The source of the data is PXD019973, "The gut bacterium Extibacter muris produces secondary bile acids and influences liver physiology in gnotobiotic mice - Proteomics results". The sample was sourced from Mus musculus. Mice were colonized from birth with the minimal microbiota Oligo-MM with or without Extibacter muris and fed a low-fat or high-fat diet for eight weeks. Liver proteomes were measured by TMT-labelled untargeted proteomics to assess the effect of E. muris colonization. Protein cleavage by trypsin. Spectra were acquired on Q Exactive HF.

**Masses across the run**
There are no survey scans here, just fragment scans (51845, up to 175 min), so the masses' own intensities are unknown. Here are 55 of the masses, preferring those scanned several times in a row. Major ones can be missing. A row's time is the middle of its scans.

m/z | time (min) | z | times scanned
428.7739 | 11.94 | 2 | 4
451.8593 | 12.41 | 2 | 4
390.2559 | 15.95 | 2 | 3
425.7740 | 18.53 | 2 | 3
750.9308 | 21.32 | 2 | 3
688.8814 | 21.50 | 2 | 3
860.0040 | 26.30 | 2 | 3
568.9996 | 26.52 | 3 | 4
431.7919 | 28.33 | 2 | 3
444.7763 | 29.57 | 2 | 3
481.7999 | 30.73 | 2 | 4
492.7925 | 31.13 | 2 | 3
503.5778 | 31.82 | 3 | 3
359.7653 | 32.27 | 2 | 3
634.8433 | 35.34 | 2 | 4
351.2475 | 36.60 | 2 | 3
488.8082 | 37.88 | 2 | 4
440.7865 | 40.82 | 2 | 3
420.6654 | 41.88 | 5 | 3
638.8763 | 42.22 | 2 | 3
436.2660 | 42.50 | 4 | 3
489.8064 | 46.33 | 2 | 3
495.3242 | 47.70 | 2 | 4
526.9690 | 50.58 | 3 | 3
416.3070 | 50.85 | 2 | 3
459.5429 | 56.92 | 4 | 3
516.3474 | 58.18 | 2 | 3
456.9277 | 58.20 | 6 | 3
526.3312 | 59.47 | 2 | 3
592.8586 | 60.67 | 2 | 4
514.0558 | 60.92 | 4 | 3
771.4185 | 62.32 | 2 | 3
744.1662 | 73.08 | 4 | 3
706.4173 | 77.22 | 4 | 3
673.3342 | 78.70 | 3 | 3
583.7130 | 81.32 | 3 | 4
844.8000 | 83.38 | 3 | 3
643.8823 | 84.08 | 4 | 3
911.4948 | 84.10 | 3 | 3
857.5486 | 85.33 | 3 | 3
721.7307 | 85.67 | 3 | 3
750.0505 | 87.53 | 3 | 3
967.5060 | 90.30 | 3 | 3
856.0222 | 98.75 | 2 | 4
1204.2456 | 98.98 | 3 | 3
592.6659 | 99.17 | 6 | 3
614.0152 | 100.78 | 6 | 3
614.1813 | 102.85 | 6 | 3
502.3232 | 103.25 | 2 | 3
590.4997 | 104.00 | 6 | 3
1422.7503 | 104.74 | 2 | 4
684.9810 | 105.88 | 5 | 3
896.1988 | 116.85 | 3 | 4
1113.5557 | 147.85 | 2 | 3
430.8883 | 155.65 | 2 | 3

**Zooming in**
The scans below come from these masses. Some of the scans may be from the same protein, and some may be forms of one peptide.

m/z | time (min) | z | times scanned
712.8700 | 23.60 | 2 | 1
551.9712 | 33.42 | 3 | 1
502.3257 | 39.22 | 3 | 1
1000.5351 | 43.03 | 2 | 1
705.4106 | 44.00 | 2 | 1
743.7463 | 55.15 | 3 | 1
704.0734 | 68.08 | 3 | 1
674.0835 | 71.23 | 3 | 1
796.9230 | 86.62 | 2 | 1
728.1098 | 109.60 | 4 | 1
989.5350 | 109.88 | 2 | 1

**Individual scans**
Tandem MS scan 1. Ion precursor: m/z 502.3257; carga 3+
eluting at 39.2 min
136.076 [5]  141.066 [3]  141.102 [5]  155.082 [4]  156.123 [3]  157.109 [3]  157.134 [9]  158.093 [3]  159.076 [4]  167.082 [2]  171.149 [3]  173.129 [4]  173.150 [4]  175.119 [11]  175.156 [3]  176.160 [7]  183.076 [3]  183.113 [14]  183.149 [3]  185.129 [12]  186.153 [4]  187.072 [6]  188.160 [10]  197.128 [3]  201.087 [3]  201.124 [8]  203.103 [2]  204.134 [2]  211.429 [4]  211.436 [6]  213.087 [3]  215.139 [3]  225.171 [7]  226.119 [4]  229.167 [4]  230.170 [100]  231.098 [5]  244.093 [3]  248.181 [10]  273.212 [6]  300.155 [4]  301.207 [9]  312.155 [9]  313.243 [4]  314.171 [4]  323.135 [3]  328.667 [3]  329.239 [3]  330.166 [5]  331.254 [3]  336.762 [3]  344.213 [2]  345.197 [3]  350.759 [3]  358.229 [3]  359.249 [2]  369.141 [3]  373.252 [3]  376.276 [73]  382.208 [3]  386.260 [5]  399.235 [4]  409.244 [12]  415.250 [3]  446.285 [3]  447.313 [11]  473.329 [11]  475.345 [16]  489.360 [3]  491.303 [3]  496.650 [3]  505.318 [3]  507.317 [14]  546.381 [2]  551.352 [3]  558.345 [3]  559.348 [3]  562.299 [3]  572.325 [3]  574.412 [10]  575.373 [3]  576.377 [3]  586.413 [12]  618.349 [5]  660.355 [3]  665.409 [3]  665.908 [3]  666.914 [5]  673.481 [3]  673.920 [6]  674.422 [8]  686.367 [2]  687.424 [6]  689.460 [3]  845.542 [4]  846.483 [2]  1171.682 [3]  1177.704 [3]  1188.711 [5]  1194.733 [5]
Best candidate: RLEYK[TMT6plex]PIK[TMT6plex]
Assignment confidence: 0.99
Source protein: Pyruvate carboxylase, mitochondrial (Pc, Q05920)
Labelled peaks:
376.276 → y1
489.360 → y2
586.413 → y3
399.235 → b3
562.299 → b4
359.249 → y1-NH3
382.208 → b3-NH3
496.650 → parent-NH3+++
136.076 → Y immonium
230.170 → whole tag

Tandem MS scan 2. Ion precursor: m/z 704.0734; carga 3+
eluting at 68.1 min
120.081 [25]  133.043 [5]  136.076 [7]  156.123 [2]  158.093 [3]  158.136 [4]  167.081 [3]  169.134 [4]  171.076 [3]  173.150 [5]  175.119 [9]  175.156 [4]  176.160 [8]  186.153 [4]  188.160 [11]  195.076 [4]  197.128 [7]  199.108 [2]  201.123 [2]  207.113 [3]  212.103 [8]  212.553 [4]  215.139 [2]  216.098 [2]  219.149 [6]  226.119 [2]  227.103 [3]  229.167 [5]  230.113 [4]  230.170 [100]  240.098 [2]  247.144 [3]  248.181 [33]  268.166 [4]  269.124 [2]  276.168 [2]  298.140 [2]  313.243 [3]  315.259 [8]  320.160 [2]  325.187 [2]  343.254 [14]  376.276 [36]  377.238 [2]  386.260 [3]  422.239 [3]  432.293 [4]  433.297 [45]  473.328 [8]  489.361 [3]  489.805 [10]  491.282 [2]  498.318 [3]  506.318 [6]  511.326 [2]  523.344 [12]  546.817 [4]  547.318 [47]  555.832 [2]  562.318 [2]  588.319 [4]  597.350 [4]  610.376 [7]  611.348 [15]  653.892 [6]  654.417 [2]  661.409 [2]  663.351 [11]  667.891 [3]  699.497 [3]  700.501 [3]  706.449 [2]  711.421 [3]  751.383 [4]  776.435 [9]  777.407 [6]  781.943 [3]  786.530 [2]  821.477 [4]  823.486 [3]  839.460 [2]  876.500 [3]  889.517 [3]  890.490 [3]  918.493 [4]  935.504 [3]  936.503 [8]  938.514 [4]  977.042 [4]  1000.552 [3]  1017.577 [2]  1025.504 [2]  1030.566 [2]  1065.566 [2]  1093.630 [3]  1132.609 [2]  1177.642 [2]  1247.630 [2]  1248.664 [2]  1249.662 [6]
Best candidate: [TMT6plex]-LYK[TMT6plex]DDQLLDDGK[TMT6plex]
Assignment confidence: 0.99
Source protein: Elongin-B (Elob, P62869)
Labelled peaks:
376.276 → y1
433.297 → y2
663.351 → y4
776.435 → y5
889.517 → y6
1017.577 → y7
1132.609 → y8
1247.630 → y9
343.254 → b1
506.318 → b2
432.293 → b3++
489.805 → b4++
1093.630 → b5
547.318 → b5++
611.348 → b6++
667.891 → b7++
781.943 → b9++
839.460 → b10++
1000.552 → y7-NH3
315.259 → a1
588.319 → int K[TMT6plex]DD
751.383 → int YK[TMT6plex]DD
136.076 → Y immonium
230.170 → whole tag

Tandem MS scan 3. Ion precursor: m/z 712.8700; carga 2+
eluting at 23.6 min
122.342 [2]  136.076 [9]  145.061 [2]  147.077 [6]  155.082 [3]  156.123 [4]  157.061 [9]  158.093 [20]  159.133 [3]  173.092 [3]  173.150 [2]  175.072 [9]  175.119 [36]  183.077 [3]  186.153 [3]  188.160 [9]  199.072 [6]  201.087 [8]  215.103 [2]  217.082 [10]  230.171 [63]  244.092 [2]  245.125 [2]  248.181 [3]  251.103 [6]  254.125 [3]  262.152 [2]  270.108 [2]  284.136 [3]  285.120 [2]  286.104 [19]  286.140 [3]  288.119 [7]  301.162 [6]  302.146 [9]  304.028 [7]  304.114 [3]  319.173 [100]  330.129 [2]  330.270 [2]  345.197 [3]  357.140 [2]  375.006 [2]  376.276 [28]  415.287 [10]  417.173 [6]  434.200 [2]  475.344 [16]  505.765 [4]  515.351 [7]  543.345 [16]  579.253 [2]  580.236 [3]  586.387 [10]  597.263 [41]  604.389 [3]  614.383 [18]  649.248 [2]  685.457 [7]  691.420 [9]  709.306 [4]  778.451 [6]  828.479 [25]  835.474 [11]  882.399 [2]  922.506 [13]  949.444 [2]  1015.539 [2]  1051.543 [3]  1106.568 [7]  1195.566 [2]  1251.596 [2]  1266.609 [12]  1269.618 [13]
Best candidate: [TMT6plex]-KGQAVDYDGSR
Assignment confidence: 0.95
Source protein: Protein disulfide-isomerase A4 (Pdia4, P08003)
Labelled peaks:
175.119 → y1
262.152 → y2
319.173 → y3
434.200 → y4
597.263 → y5
882.399 → y8
415.287 → b2
543.345 → b3
614.383 → b4
828.479 → b6
1106.568 → b8
158.093 → y1-NH3
245.125 → y2-NH3
301.162 → y3-H2O
302.146 → y3-NH3
417.173 → y4-NH3
579.253 → y5-H2O
580.236 → y5-NH3
330.270 → a1
515.351 → a3
586.387 → a4
145.061 → int GS
215.103 → int VD
286.140 → int AVD
136.076 → Y immonium
230.171 → whole tag

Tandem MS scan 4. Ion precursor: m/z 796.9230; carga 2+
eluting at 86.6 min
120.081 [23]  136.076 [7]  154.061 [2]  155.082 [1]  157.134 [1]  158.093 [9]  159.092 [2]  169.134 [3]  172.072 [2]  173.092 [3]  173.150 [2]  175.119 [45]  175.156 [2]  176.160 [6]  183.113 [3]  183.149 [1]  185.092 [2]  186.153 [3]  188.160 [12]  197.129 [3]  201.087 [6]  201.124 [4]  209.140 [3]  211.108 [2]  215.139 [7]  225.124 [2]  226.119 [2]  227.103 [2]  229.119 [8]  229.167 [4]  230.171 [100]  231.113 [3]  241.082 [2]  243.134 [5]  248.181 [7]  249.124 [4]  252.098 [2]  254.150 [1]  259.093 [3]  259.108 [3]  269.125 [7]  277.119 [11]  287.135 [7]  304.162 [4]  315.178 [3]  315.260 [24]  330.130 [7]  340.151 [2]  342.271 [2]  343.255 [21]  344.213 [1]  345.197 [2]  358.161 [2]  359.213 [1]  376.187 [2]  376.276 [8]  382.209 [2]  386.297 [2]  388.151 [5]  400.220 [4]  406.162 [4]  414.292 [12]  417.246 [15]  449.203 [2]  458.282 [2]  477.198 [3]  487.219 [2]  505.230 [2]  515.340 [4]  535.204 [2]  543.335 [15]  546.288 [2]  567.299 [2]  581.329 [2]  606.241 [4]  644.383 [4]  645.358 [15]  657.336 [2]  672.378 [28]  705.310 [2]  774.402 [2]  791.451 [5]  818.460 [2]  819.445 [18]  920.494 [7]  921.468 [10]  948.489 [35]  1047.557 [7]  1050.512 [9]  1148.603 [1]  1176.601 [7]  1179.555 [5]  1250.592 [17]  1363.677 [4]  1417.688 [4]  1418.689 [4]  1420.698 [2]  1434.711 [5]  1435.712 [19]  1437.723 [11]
Best candidate: [TMT6plex]-IAEEFEVELER
Assignment confidence: 0.99
Source protein: Pyruvate carboxylase, mitochondrial (Pc, Q05920)
Labelled peaks:
175.119 → y1
304.162 → y2
417.246 → y3
546.288 → y4
645.358 → y5
774.402 → y6
921.468 → y7
1050.512 → y8
1179.555 → y9
1250.592 → y10
343.255 → b1
414.292 → b2
543.335 → b3
672.378 → b4
819.445 → b5
948.489 → b6
1047.557 → b7
1176.601 → b8
158.093 → y1-NH3
287.135 → y2-NH3
400.220 → y3-NH3
315.260 → a1
386.297 → a2
515.340 → a3
644.383 → a4
791.451 → a5
920.494 → a6
1148.603 → a8
173.092 → int AE-CO
201.087 → int AE
201.124 → int EV-CO
211.108 → int EV-H2O
215.139 → int EL-CO
225.124 → int EL-H2O
229.119 → int EV
241.082 → int EE-H2O
243.134 → int EL
249.124 → int EF-CO
259.093 → int EE
259.108 → int EF-H2O
277.119 → int EF
330.130 → int AEE
340.151 → int EVE-H2O
358.161 → int EVE
376.187 → int FEV
388.151 → int EEF-H2O
406.162 → int EEF
477.198 → int AEEF
505.230 → int EFEV
535.204 → int EEFE
120.081 → F immonium
230.171 → whole tag

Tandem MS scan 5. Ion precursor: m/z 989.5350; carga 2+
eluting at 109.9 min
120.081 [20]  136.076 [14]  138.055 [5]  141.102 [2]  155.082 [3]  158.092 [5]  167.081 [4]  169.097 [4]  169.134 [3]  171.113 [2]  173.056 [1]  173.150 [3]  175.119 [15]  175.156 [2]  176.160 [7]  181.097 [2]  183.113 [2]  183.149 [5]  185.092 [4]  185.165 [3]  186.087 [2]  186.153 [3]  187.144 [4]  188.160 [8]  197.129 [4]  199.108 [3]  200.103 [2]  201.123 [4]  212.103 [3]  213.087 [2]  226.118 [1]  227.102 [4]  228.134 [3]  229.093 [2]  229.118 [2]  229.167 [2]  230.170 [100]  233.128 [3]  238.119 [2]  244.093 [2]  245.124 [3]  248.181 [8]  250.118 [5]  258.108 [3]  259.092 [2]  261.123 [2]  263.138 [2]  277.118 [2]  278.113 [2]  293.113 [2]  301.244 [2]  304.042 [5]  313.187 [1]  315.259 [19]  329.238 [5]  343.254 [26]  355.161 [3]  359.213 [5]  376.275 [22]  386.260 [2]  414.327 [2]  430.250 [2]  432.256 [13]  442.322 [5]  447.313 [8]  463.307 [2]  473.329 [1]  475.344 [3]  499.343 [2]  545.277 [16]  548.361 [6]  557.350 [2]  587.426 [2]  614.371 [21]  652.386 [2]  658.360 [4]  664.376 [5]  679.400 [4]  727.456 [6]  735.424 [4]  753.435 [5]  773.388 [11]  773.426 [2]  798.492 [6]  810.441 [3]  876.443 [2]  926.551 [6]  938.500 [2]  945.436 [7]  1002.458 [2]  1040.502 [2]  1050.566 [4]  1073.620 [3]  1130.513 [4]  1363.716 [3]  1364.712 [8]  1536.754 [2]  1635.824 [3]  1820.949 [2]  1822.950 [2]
Best candidate: [TMT6plex]-IVGDLAQFMVQN[Deamidated]GLSR
Assignment confidence: 0.98
Source protein: Pyruvate carboxylase, mitochondrial (Pc, Q05920)
Labelled peaks:
175.119 → y1
432.256 → y4
1536.754 → y14
1635.824 → y15
343.254 → b1
442.322 → b2
499.343 → b3
614.371 → b4
727.456 → b5
798.492 → b6
926.551 → b7
1073.620 → b8
158.092 → y1-NH3
245.124 → y2-NH3
315.259 → a1
414.327 → a2
313.187 → int LAQ
120.081 → F immonium
230.170 → whole tag

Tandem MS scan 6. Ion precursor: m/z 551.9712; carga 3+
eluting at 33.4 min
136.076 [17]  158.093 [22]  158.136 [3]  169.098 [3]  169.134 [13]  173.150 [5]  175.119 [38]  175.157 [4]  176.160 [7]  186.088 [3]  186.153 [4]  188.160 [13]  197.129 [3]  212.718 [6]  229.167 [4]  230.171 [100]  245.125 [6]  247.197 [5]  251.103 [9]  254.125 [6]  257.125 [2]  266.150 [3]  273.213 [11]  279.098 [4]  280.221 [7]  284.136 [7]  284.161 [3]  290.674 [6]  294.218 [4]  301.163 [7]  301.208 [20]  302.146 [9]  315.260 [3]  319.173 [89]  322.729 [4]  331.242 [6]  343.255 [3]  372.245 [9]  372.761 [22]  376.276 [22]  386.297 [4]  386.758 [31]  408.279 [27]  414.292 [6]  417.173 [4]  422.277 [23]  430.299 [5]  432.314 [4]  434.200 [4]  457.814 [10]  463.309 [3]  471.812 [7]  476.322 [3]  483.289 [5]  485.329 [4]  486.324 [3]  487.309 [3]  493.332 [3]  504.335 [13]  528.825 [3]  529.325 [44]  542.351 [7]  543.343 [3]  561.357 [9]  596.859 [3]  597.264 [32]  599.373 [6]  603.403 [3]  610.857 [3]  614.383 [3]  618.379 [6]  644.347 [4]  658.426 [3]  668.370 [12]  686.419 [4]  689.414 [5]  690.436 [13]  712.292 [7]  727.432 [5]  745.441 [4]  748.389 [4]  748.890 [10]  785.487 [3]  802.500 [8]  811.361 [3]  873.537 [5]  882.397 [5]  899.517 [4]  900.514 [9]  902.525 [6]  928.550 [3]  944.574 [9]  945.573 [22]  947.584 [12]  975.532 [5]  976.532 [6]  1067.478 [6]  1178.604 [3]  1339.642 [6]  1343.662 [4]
Compared with scan 3, the neutral mass is about 229.17 Da heavier. Shared peaks include scan 3's y1, y3, y4, y5 and y8.
Best candidate: [TMT6plex]-K[TMT6plex]GQAVDYDGSR
Assignment confidence: 0.99
Source protein: Protein disulfide-isomerase A4 (Pdia4, P08003)
Labelled peaks:
175.119 → y1
319.173 → y3
434.200 → y4
597.264 → y5
712.292 → y6
811.361 → y7
882.397 → y8
1067.478 → y10
294.218 → b1++
322.729 → b2++
386.758 → b3++
422.277 → b4++
471.812 → b5++
529.325 → b6++
610.857 → b7++
668.370 → b8++
158.093 → y1-NH3
245.125 → y2-NH3
301.163 → y3-H2O
302.146 → y3-NH3
417.173 → y4-NH3
257.125 → int GQA
136.076 → Y immonium
230.171 → whole tag

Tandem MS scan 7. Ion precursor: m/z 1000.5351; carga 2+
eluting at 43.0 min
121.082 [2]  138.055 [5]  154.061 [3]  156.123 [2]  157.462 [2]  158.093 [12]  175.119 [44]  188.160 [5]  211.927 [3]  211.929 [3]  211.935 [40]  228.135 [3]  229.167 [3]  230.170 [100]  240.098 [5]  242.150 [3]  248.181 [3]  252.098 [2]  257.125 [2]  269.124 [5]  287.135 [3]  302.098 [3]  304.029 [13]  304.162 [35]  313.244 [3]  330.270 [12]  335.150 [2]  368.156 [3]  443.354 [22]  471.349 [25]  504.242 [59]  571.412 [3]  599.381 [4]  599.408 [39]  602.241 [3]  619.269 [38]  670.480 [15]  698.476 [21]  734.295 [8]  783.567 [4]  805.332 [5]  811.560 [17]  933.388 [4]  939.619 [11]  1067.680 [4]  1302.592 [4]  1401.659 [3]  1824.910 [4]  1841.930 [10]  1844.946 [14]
Best candidate: [TMT6plex]-KIQVLQQQADDAEER
Assignment confidence: 0.90
Next best: K[TMT6plex]IQVLQQQADDAEER, probability 0.10
These differ only in where the modification sits.
Source protein: Isoform 2 of Tropomyosin alpha-3 chain (Tpm3, P21107-2) (or a close relative)
Labelled peaks, taking the likeliest candidate:
175.119 → y1
304.162 → y2
504.242 → y4
619.269 → y5
734.295 → y6
805.332 → y7
933.388 → y8
1302.592 → y11
1401.659 → y12
471.349 → b2
599.408 → b3
698.476 → b4
811.560 → b5
939.619 → b6
1067.680 → b7
158.093 → y1-NH3
287.135 → y2-NH3
602.241 → y5-NH3
330.270 → a1
443.354 → a2
571.412 → a3
670.480 → a4
783.567 → a5
228.135 → int QV
242.150 → int IQ
257.125 → int QQ
302.098 → int ADD
230.170 → whole tag

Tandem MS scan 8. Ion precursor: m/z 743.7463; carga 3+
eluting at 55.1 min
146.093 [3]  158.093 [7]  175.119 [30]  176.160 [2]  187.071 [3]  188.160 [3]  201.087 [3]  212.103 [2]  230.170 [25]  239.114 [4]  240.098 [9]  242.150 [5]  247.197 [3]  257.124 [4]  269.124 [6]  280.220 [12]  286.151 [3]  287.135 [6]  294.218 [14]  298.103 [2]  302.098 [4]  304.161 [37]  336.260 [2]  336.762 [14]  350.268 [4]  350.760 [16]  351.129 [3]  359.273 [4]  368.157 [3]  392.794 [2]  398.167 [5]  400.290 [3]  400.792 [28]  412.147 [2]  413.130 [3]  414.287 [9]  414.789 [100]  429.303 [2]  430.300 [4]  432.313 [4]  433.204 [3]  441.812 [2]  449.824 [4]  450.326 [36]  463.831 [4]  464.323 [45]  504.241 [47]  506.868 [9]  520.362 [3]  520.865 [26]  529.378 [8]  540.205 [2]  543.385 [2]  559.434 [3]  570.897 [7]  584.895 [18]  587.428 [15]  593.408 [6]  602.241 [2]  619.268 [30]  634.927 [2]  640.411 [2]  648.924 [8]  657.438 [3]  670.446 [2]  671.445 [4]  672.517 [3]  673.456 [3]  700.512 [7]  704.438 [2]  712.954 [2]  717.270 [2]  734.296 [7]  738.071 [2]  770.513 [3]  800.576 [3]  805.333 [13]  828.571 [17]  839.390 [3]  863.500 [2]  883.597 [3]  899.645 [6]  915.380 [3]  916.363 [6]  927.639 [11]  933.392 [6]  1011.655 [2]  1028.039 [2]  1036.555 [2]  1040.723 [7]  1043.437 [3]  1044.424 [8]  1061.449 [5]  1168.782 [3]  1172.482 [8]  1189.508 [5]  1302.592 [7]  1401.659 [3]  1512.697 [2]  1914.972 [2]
Against scan 7, the neutral mass is about 229.16 Da heavier. Recurring here: scan 7's y2, y4, y5, y6, y7, y8, y11 and y12. Shifted by that mass: scan 7's b2 to 700.512, b3 to 828.571, b4 to 927.639, b5 to 1040.723, b6 to 1168.782.
Best candidate: [TMT6plex]-K[TMT6plex]IQVLQQQADDAEER
Assignment confidence: 0.99
Source protein: Isoform 2 of Tropomyosin alpha-3 chain (Tpm3, P21107-2) (or a close relative)
Labelled peaks:
175.119 → y1
304.161 → y2
433.204 → y3
504.241 → y4
619.268 → y5
734.296 → y6
805.333 → y7
933.392 → y8
1061.449 → y9
1189.508 → y10
1302.592 → y11
1401.659 → y12
587.428 → b1
294.218 → b1++
700.512 → b2
350.760 → b2++
828.571 → b3
414.789 → b3++
927.639 → b4
464.323 → b4++
1040.723 → b5
520.865 → b5++
1168.782 → b6
584.895 → b6++
648.924 → b7++
712.954 → b8++
863.500 → b11++
158.093 → y1-NH3
286.151 → y2-H2O
287.135 → y2-NH3
602.241 → y5-NH3
717.270 → y6-NH3
915.380 → y8-H2O
916.363 → y8-NH3
1043.437 → y9-H2O
1044.424 → y9-NH3
1172.482 → y10-NH3
1512.697 → y13-NH3
640.411 → b7-NH3++
704.438 → b8-NH3++
559.434 → a1
672.517 → a2
800.576 → a3
899.645 → a4
738.071 → parent-NH3+++
187.071 → int AD
201.087 → int AE
242.150 → int IQ
257.124 → int QQ
302.098 → int ADD
230.170 → whole tag

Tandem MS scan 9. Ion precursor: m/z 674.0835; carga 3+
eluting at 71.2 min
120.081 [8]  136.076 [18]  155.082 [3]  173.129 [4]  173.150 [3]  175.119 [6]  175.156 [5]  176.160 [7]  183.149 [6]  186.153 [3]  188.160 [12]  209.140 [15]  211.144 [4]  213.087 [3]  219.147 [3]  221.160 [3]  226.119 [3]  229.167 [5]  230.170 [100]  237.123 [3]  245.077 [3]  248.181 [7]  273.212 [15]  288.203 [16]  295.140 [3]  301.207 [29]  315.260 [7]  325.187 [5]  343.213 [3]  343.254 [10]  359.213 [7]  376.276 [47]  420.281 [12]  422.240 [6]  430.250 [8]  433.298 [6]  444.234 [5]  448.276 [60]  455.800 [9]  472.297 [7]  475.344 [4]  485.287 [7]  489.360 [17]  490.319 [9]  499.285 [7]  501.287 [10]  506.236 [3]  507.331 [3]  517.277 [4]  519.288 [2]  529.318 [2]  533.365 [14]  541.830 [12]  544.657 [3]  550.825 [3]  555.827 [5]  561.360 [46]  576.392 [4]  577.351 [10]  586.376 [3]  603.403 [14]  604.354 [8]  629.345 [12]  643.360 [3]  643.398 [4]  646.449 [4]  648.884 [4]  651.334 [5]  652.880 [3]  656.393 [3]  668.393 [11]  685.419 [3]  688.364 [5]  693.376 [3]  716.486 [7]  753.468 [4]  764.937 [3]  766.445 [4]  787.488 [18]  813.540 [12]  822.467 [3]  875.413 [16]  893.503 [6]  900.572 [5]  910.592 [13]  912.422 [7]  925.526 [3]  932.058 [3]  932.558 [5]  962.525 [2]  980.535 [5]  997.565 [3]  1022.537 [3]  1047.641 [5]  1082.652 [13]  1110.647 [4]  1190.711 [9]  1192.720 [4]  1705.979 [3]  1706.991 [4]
Best candidate: [TMT6plex]-IEGRPGASLPPLNLK[TMT6plex]
Assignment confidence: 0.99
Source protein: Pyruvate carboxylase, mitochondrial (Pc, Q05920)
Labelled peaks:
376.276 → y1
489.360 → y2
603.403 → y3
716.486 → y4
813.540 → y5
910.592 → y6
455.800 → y6++
343.254 → b1
472.297 → b2
529.318 → b3
685.419 → b4
343.213 → b4++
997.565 → b8
499.285 → b8++
1110.647 → b9
555.827 → b9++
604.354 → b10++
652.880 → b11++
766.445 → b13++
586.376 → y3-NH3
668.393 → b4-NH3
822.467 → b6-NH3
893.503 → b7-NH3
980.535 → b8-NH3
315.260 → a1
1082.652 → a9
226.119 → int PGA
325.187 → int PLN
422.240 → int PPLN
230.170 → whole tag

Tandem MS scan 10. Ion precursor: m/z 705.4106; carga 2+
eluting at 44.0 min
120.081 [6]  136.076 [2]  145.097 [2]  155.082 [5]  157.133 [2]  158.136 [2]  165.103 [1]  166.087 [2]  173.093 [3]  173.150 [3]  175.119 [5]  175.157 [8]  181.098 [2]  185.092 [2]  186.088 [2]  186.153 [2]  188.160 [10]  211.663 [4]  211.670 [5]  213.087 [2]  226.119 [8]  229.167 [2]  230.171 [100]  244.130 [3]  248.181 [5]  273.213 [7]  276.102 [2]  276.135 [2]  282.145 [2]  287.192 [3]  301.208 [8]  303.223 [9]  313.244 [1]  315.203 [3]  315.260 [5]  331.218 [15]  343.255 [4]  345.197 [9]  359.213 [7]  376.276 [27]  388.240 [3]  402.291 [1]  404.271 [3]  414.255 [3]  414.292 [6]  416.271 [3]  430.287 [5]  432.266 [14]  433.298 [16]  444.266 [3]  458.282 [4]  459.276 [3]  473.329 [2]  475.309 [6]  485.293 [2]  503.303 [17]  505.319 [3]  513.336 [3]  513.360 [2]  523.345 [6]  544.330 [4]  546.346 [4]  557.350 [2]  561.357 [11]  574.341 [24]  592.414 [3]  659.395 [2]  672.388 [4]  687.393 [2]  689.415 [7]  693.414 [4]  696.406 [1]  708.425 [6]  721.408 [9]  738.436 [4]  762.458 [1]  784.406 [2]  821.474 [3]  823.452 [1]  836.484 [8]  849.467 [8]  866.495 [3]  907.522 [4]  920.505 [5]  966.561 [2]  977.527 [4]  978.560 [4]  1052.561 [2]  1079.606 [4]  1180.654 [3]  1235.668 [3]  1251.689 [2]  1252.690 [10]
Best candidate: [TMT6plex]-TTAAFQQGK[TMT6plex]
Assignment confidence: 0.99
Source protein: U1 small nuclear ribonucleoprotein C (Snrpc, Q62241)
Labelled peaks:
376.276 → y1
433.298 → y2
561.357 → y3
689.415 → y4
836.484 → y5
907.522 → y6
978.560 → y7
1079.606 → y8
331.218 → b1
432.266 → b2
503.303 → b3
574.341 → b4
721.408 → b5
849.467 → b6
977.527 → b7
416.271 → y2-NH3
544.330 → y3-NH3
672.388 → y4-NH3
414.255 → b2-H2O
485.293 → b3-H2O
303.223 → a1
404.271 → a2
475.309 → a3
546.346 → a4
693.414 → a5
821.474 → a6
696.406 → parent-H2O++
226.119 → int TAA-H2O
244.130 → int TAA
120.081 → F immonium
230.171 → whole tag

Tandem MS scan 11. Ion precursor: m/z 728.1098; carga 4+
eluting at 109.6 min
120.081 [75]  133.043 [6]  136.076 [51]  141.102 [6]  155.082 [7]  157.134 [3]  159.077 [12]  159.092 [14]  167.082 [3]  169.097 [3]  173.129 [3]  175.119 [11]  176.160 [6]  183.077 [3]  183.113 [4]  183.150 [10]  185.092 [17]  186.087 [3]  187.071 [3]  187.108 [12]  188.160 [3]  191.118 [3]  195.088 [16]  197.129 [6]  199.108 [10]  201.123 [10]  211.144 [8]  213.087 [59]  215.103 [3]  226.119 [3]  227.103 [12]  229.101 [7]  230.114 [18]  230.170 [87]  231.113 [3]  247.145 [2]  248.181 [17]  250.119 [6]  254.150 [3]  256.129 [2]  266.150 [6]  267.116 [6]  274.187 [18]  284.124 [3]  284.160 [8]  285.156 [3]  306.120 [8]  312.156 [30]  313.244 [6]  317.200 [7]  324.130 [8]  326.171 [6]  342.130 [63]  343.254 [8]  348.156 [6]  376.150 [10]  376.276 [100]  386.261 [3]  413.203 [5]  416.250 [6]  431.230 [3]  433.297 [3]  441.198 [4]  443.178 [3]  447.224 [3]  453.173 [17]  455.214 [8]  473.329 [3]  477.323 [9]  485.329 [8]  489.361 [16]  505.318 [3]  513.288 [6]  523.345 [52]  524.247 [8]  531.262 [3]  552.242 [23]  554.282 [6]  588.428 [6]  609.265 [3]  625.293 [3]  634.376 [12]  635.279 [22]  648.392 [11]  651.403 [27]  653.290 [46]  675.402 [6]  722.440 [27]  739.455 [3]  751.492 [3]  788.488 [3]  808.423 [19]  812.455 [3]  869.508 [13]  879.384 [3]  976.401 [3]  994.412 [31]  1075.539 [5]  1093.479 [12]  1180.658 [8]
Best candidate: HGEEVTPEDVLSAAMYPDVFAQFK[TMT6plex]
Assignment confidence: 0.99
Source protein: Pyruvate carboxylase, mitochondrial (Pc, Q05920)
Labelled peaks:
376.276 → y1
523.345 → y2
651.403 → y3
722.440 → y4
869.508 → y5
1180.658 → y8
195.088 → b2
324.130 → b3
453.173 → b4
552.242 → b5
653.290 → b6
879.384 → b8
994.412 → b9
1093.479 → b10
634.376 → y3-NH3
306.120 → b3-H2O
635.279 → b6-H2O
976.401 → b9-H2O
524.247 → a5
625.293 → a6
159.077 → int SA
173.129 → int VT-CO
183.113 → int VT-H2O
185.092 → int PD-CO
187.071 → int GE
187.108 → int DV-CO
199.108 → int TP
201.123 → int VT
213.087 → int PD
215.103 → int DV
227.103 → int PE
230.114 → int SAA
247.145 → int VF
312.156 → int PDV
342.130 → int PED
376.150 → int YPD
441.198 → int PEDV
443.178 → int TPED
554.282 → int PEDVL
120.081 → F immonium
136.076 → Y immonium
230.170 → whole tag

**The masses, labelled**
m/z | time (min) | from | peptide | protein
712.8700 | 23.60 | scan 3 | [TMT6plex]-KGQAVDYDGSR | Pdia4
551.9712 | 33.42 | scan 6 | [TMT6plex]-K[TMT6plex]GQAVDYDGSR | Pdia4
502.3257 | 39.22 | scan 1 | RLEYK[TMT6plex]PIK[TMT6plex] | Pc
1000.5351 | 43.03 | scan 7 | [TMT6plex]-KIQVLQQQADDAEER (site uncertain) | Tpm3 (or a close relative)
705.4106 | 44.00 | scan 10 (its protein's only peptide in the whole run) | [TMT6plex]-TTAAFQQGK[TMT6plex] | Snrpc (rests on one peptide)
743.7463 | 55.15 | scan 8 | [TMT6plex]-K[TMT6plex]IQVLQQQADDAEER | Tpm3 (or a close relative)
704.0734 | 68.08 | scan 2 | [TMT6plex]-LYK[TMT6plex]DDQLLDDGK[TMT6plex] | Elob
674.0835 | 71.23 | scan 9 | [TMT6plex]-IEGRPGASLPPLNLK[TMT6plex] | Pc
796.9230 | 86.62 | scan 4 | [TMT6plex]-IAEEFEVELER | Pc
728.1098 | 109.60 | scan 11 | HGEEVTPEDVLSAAMYPDVFAQFK[TMT6plex] | Pc
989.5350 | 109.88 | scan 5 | [TMT6plex]-IVGDLAQFMVQN[Deamidated]GLSR | Pc

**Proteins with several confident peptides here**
- Scans 1, 4, 5, 9 and 11: 5 peptides of Pyruvate carboxylase, mitochondrial (Pc, Q05920). These scans cover residues 31-38, 913-928, 974-988, 998-1021 and 1044-1054 of its 1178 residues.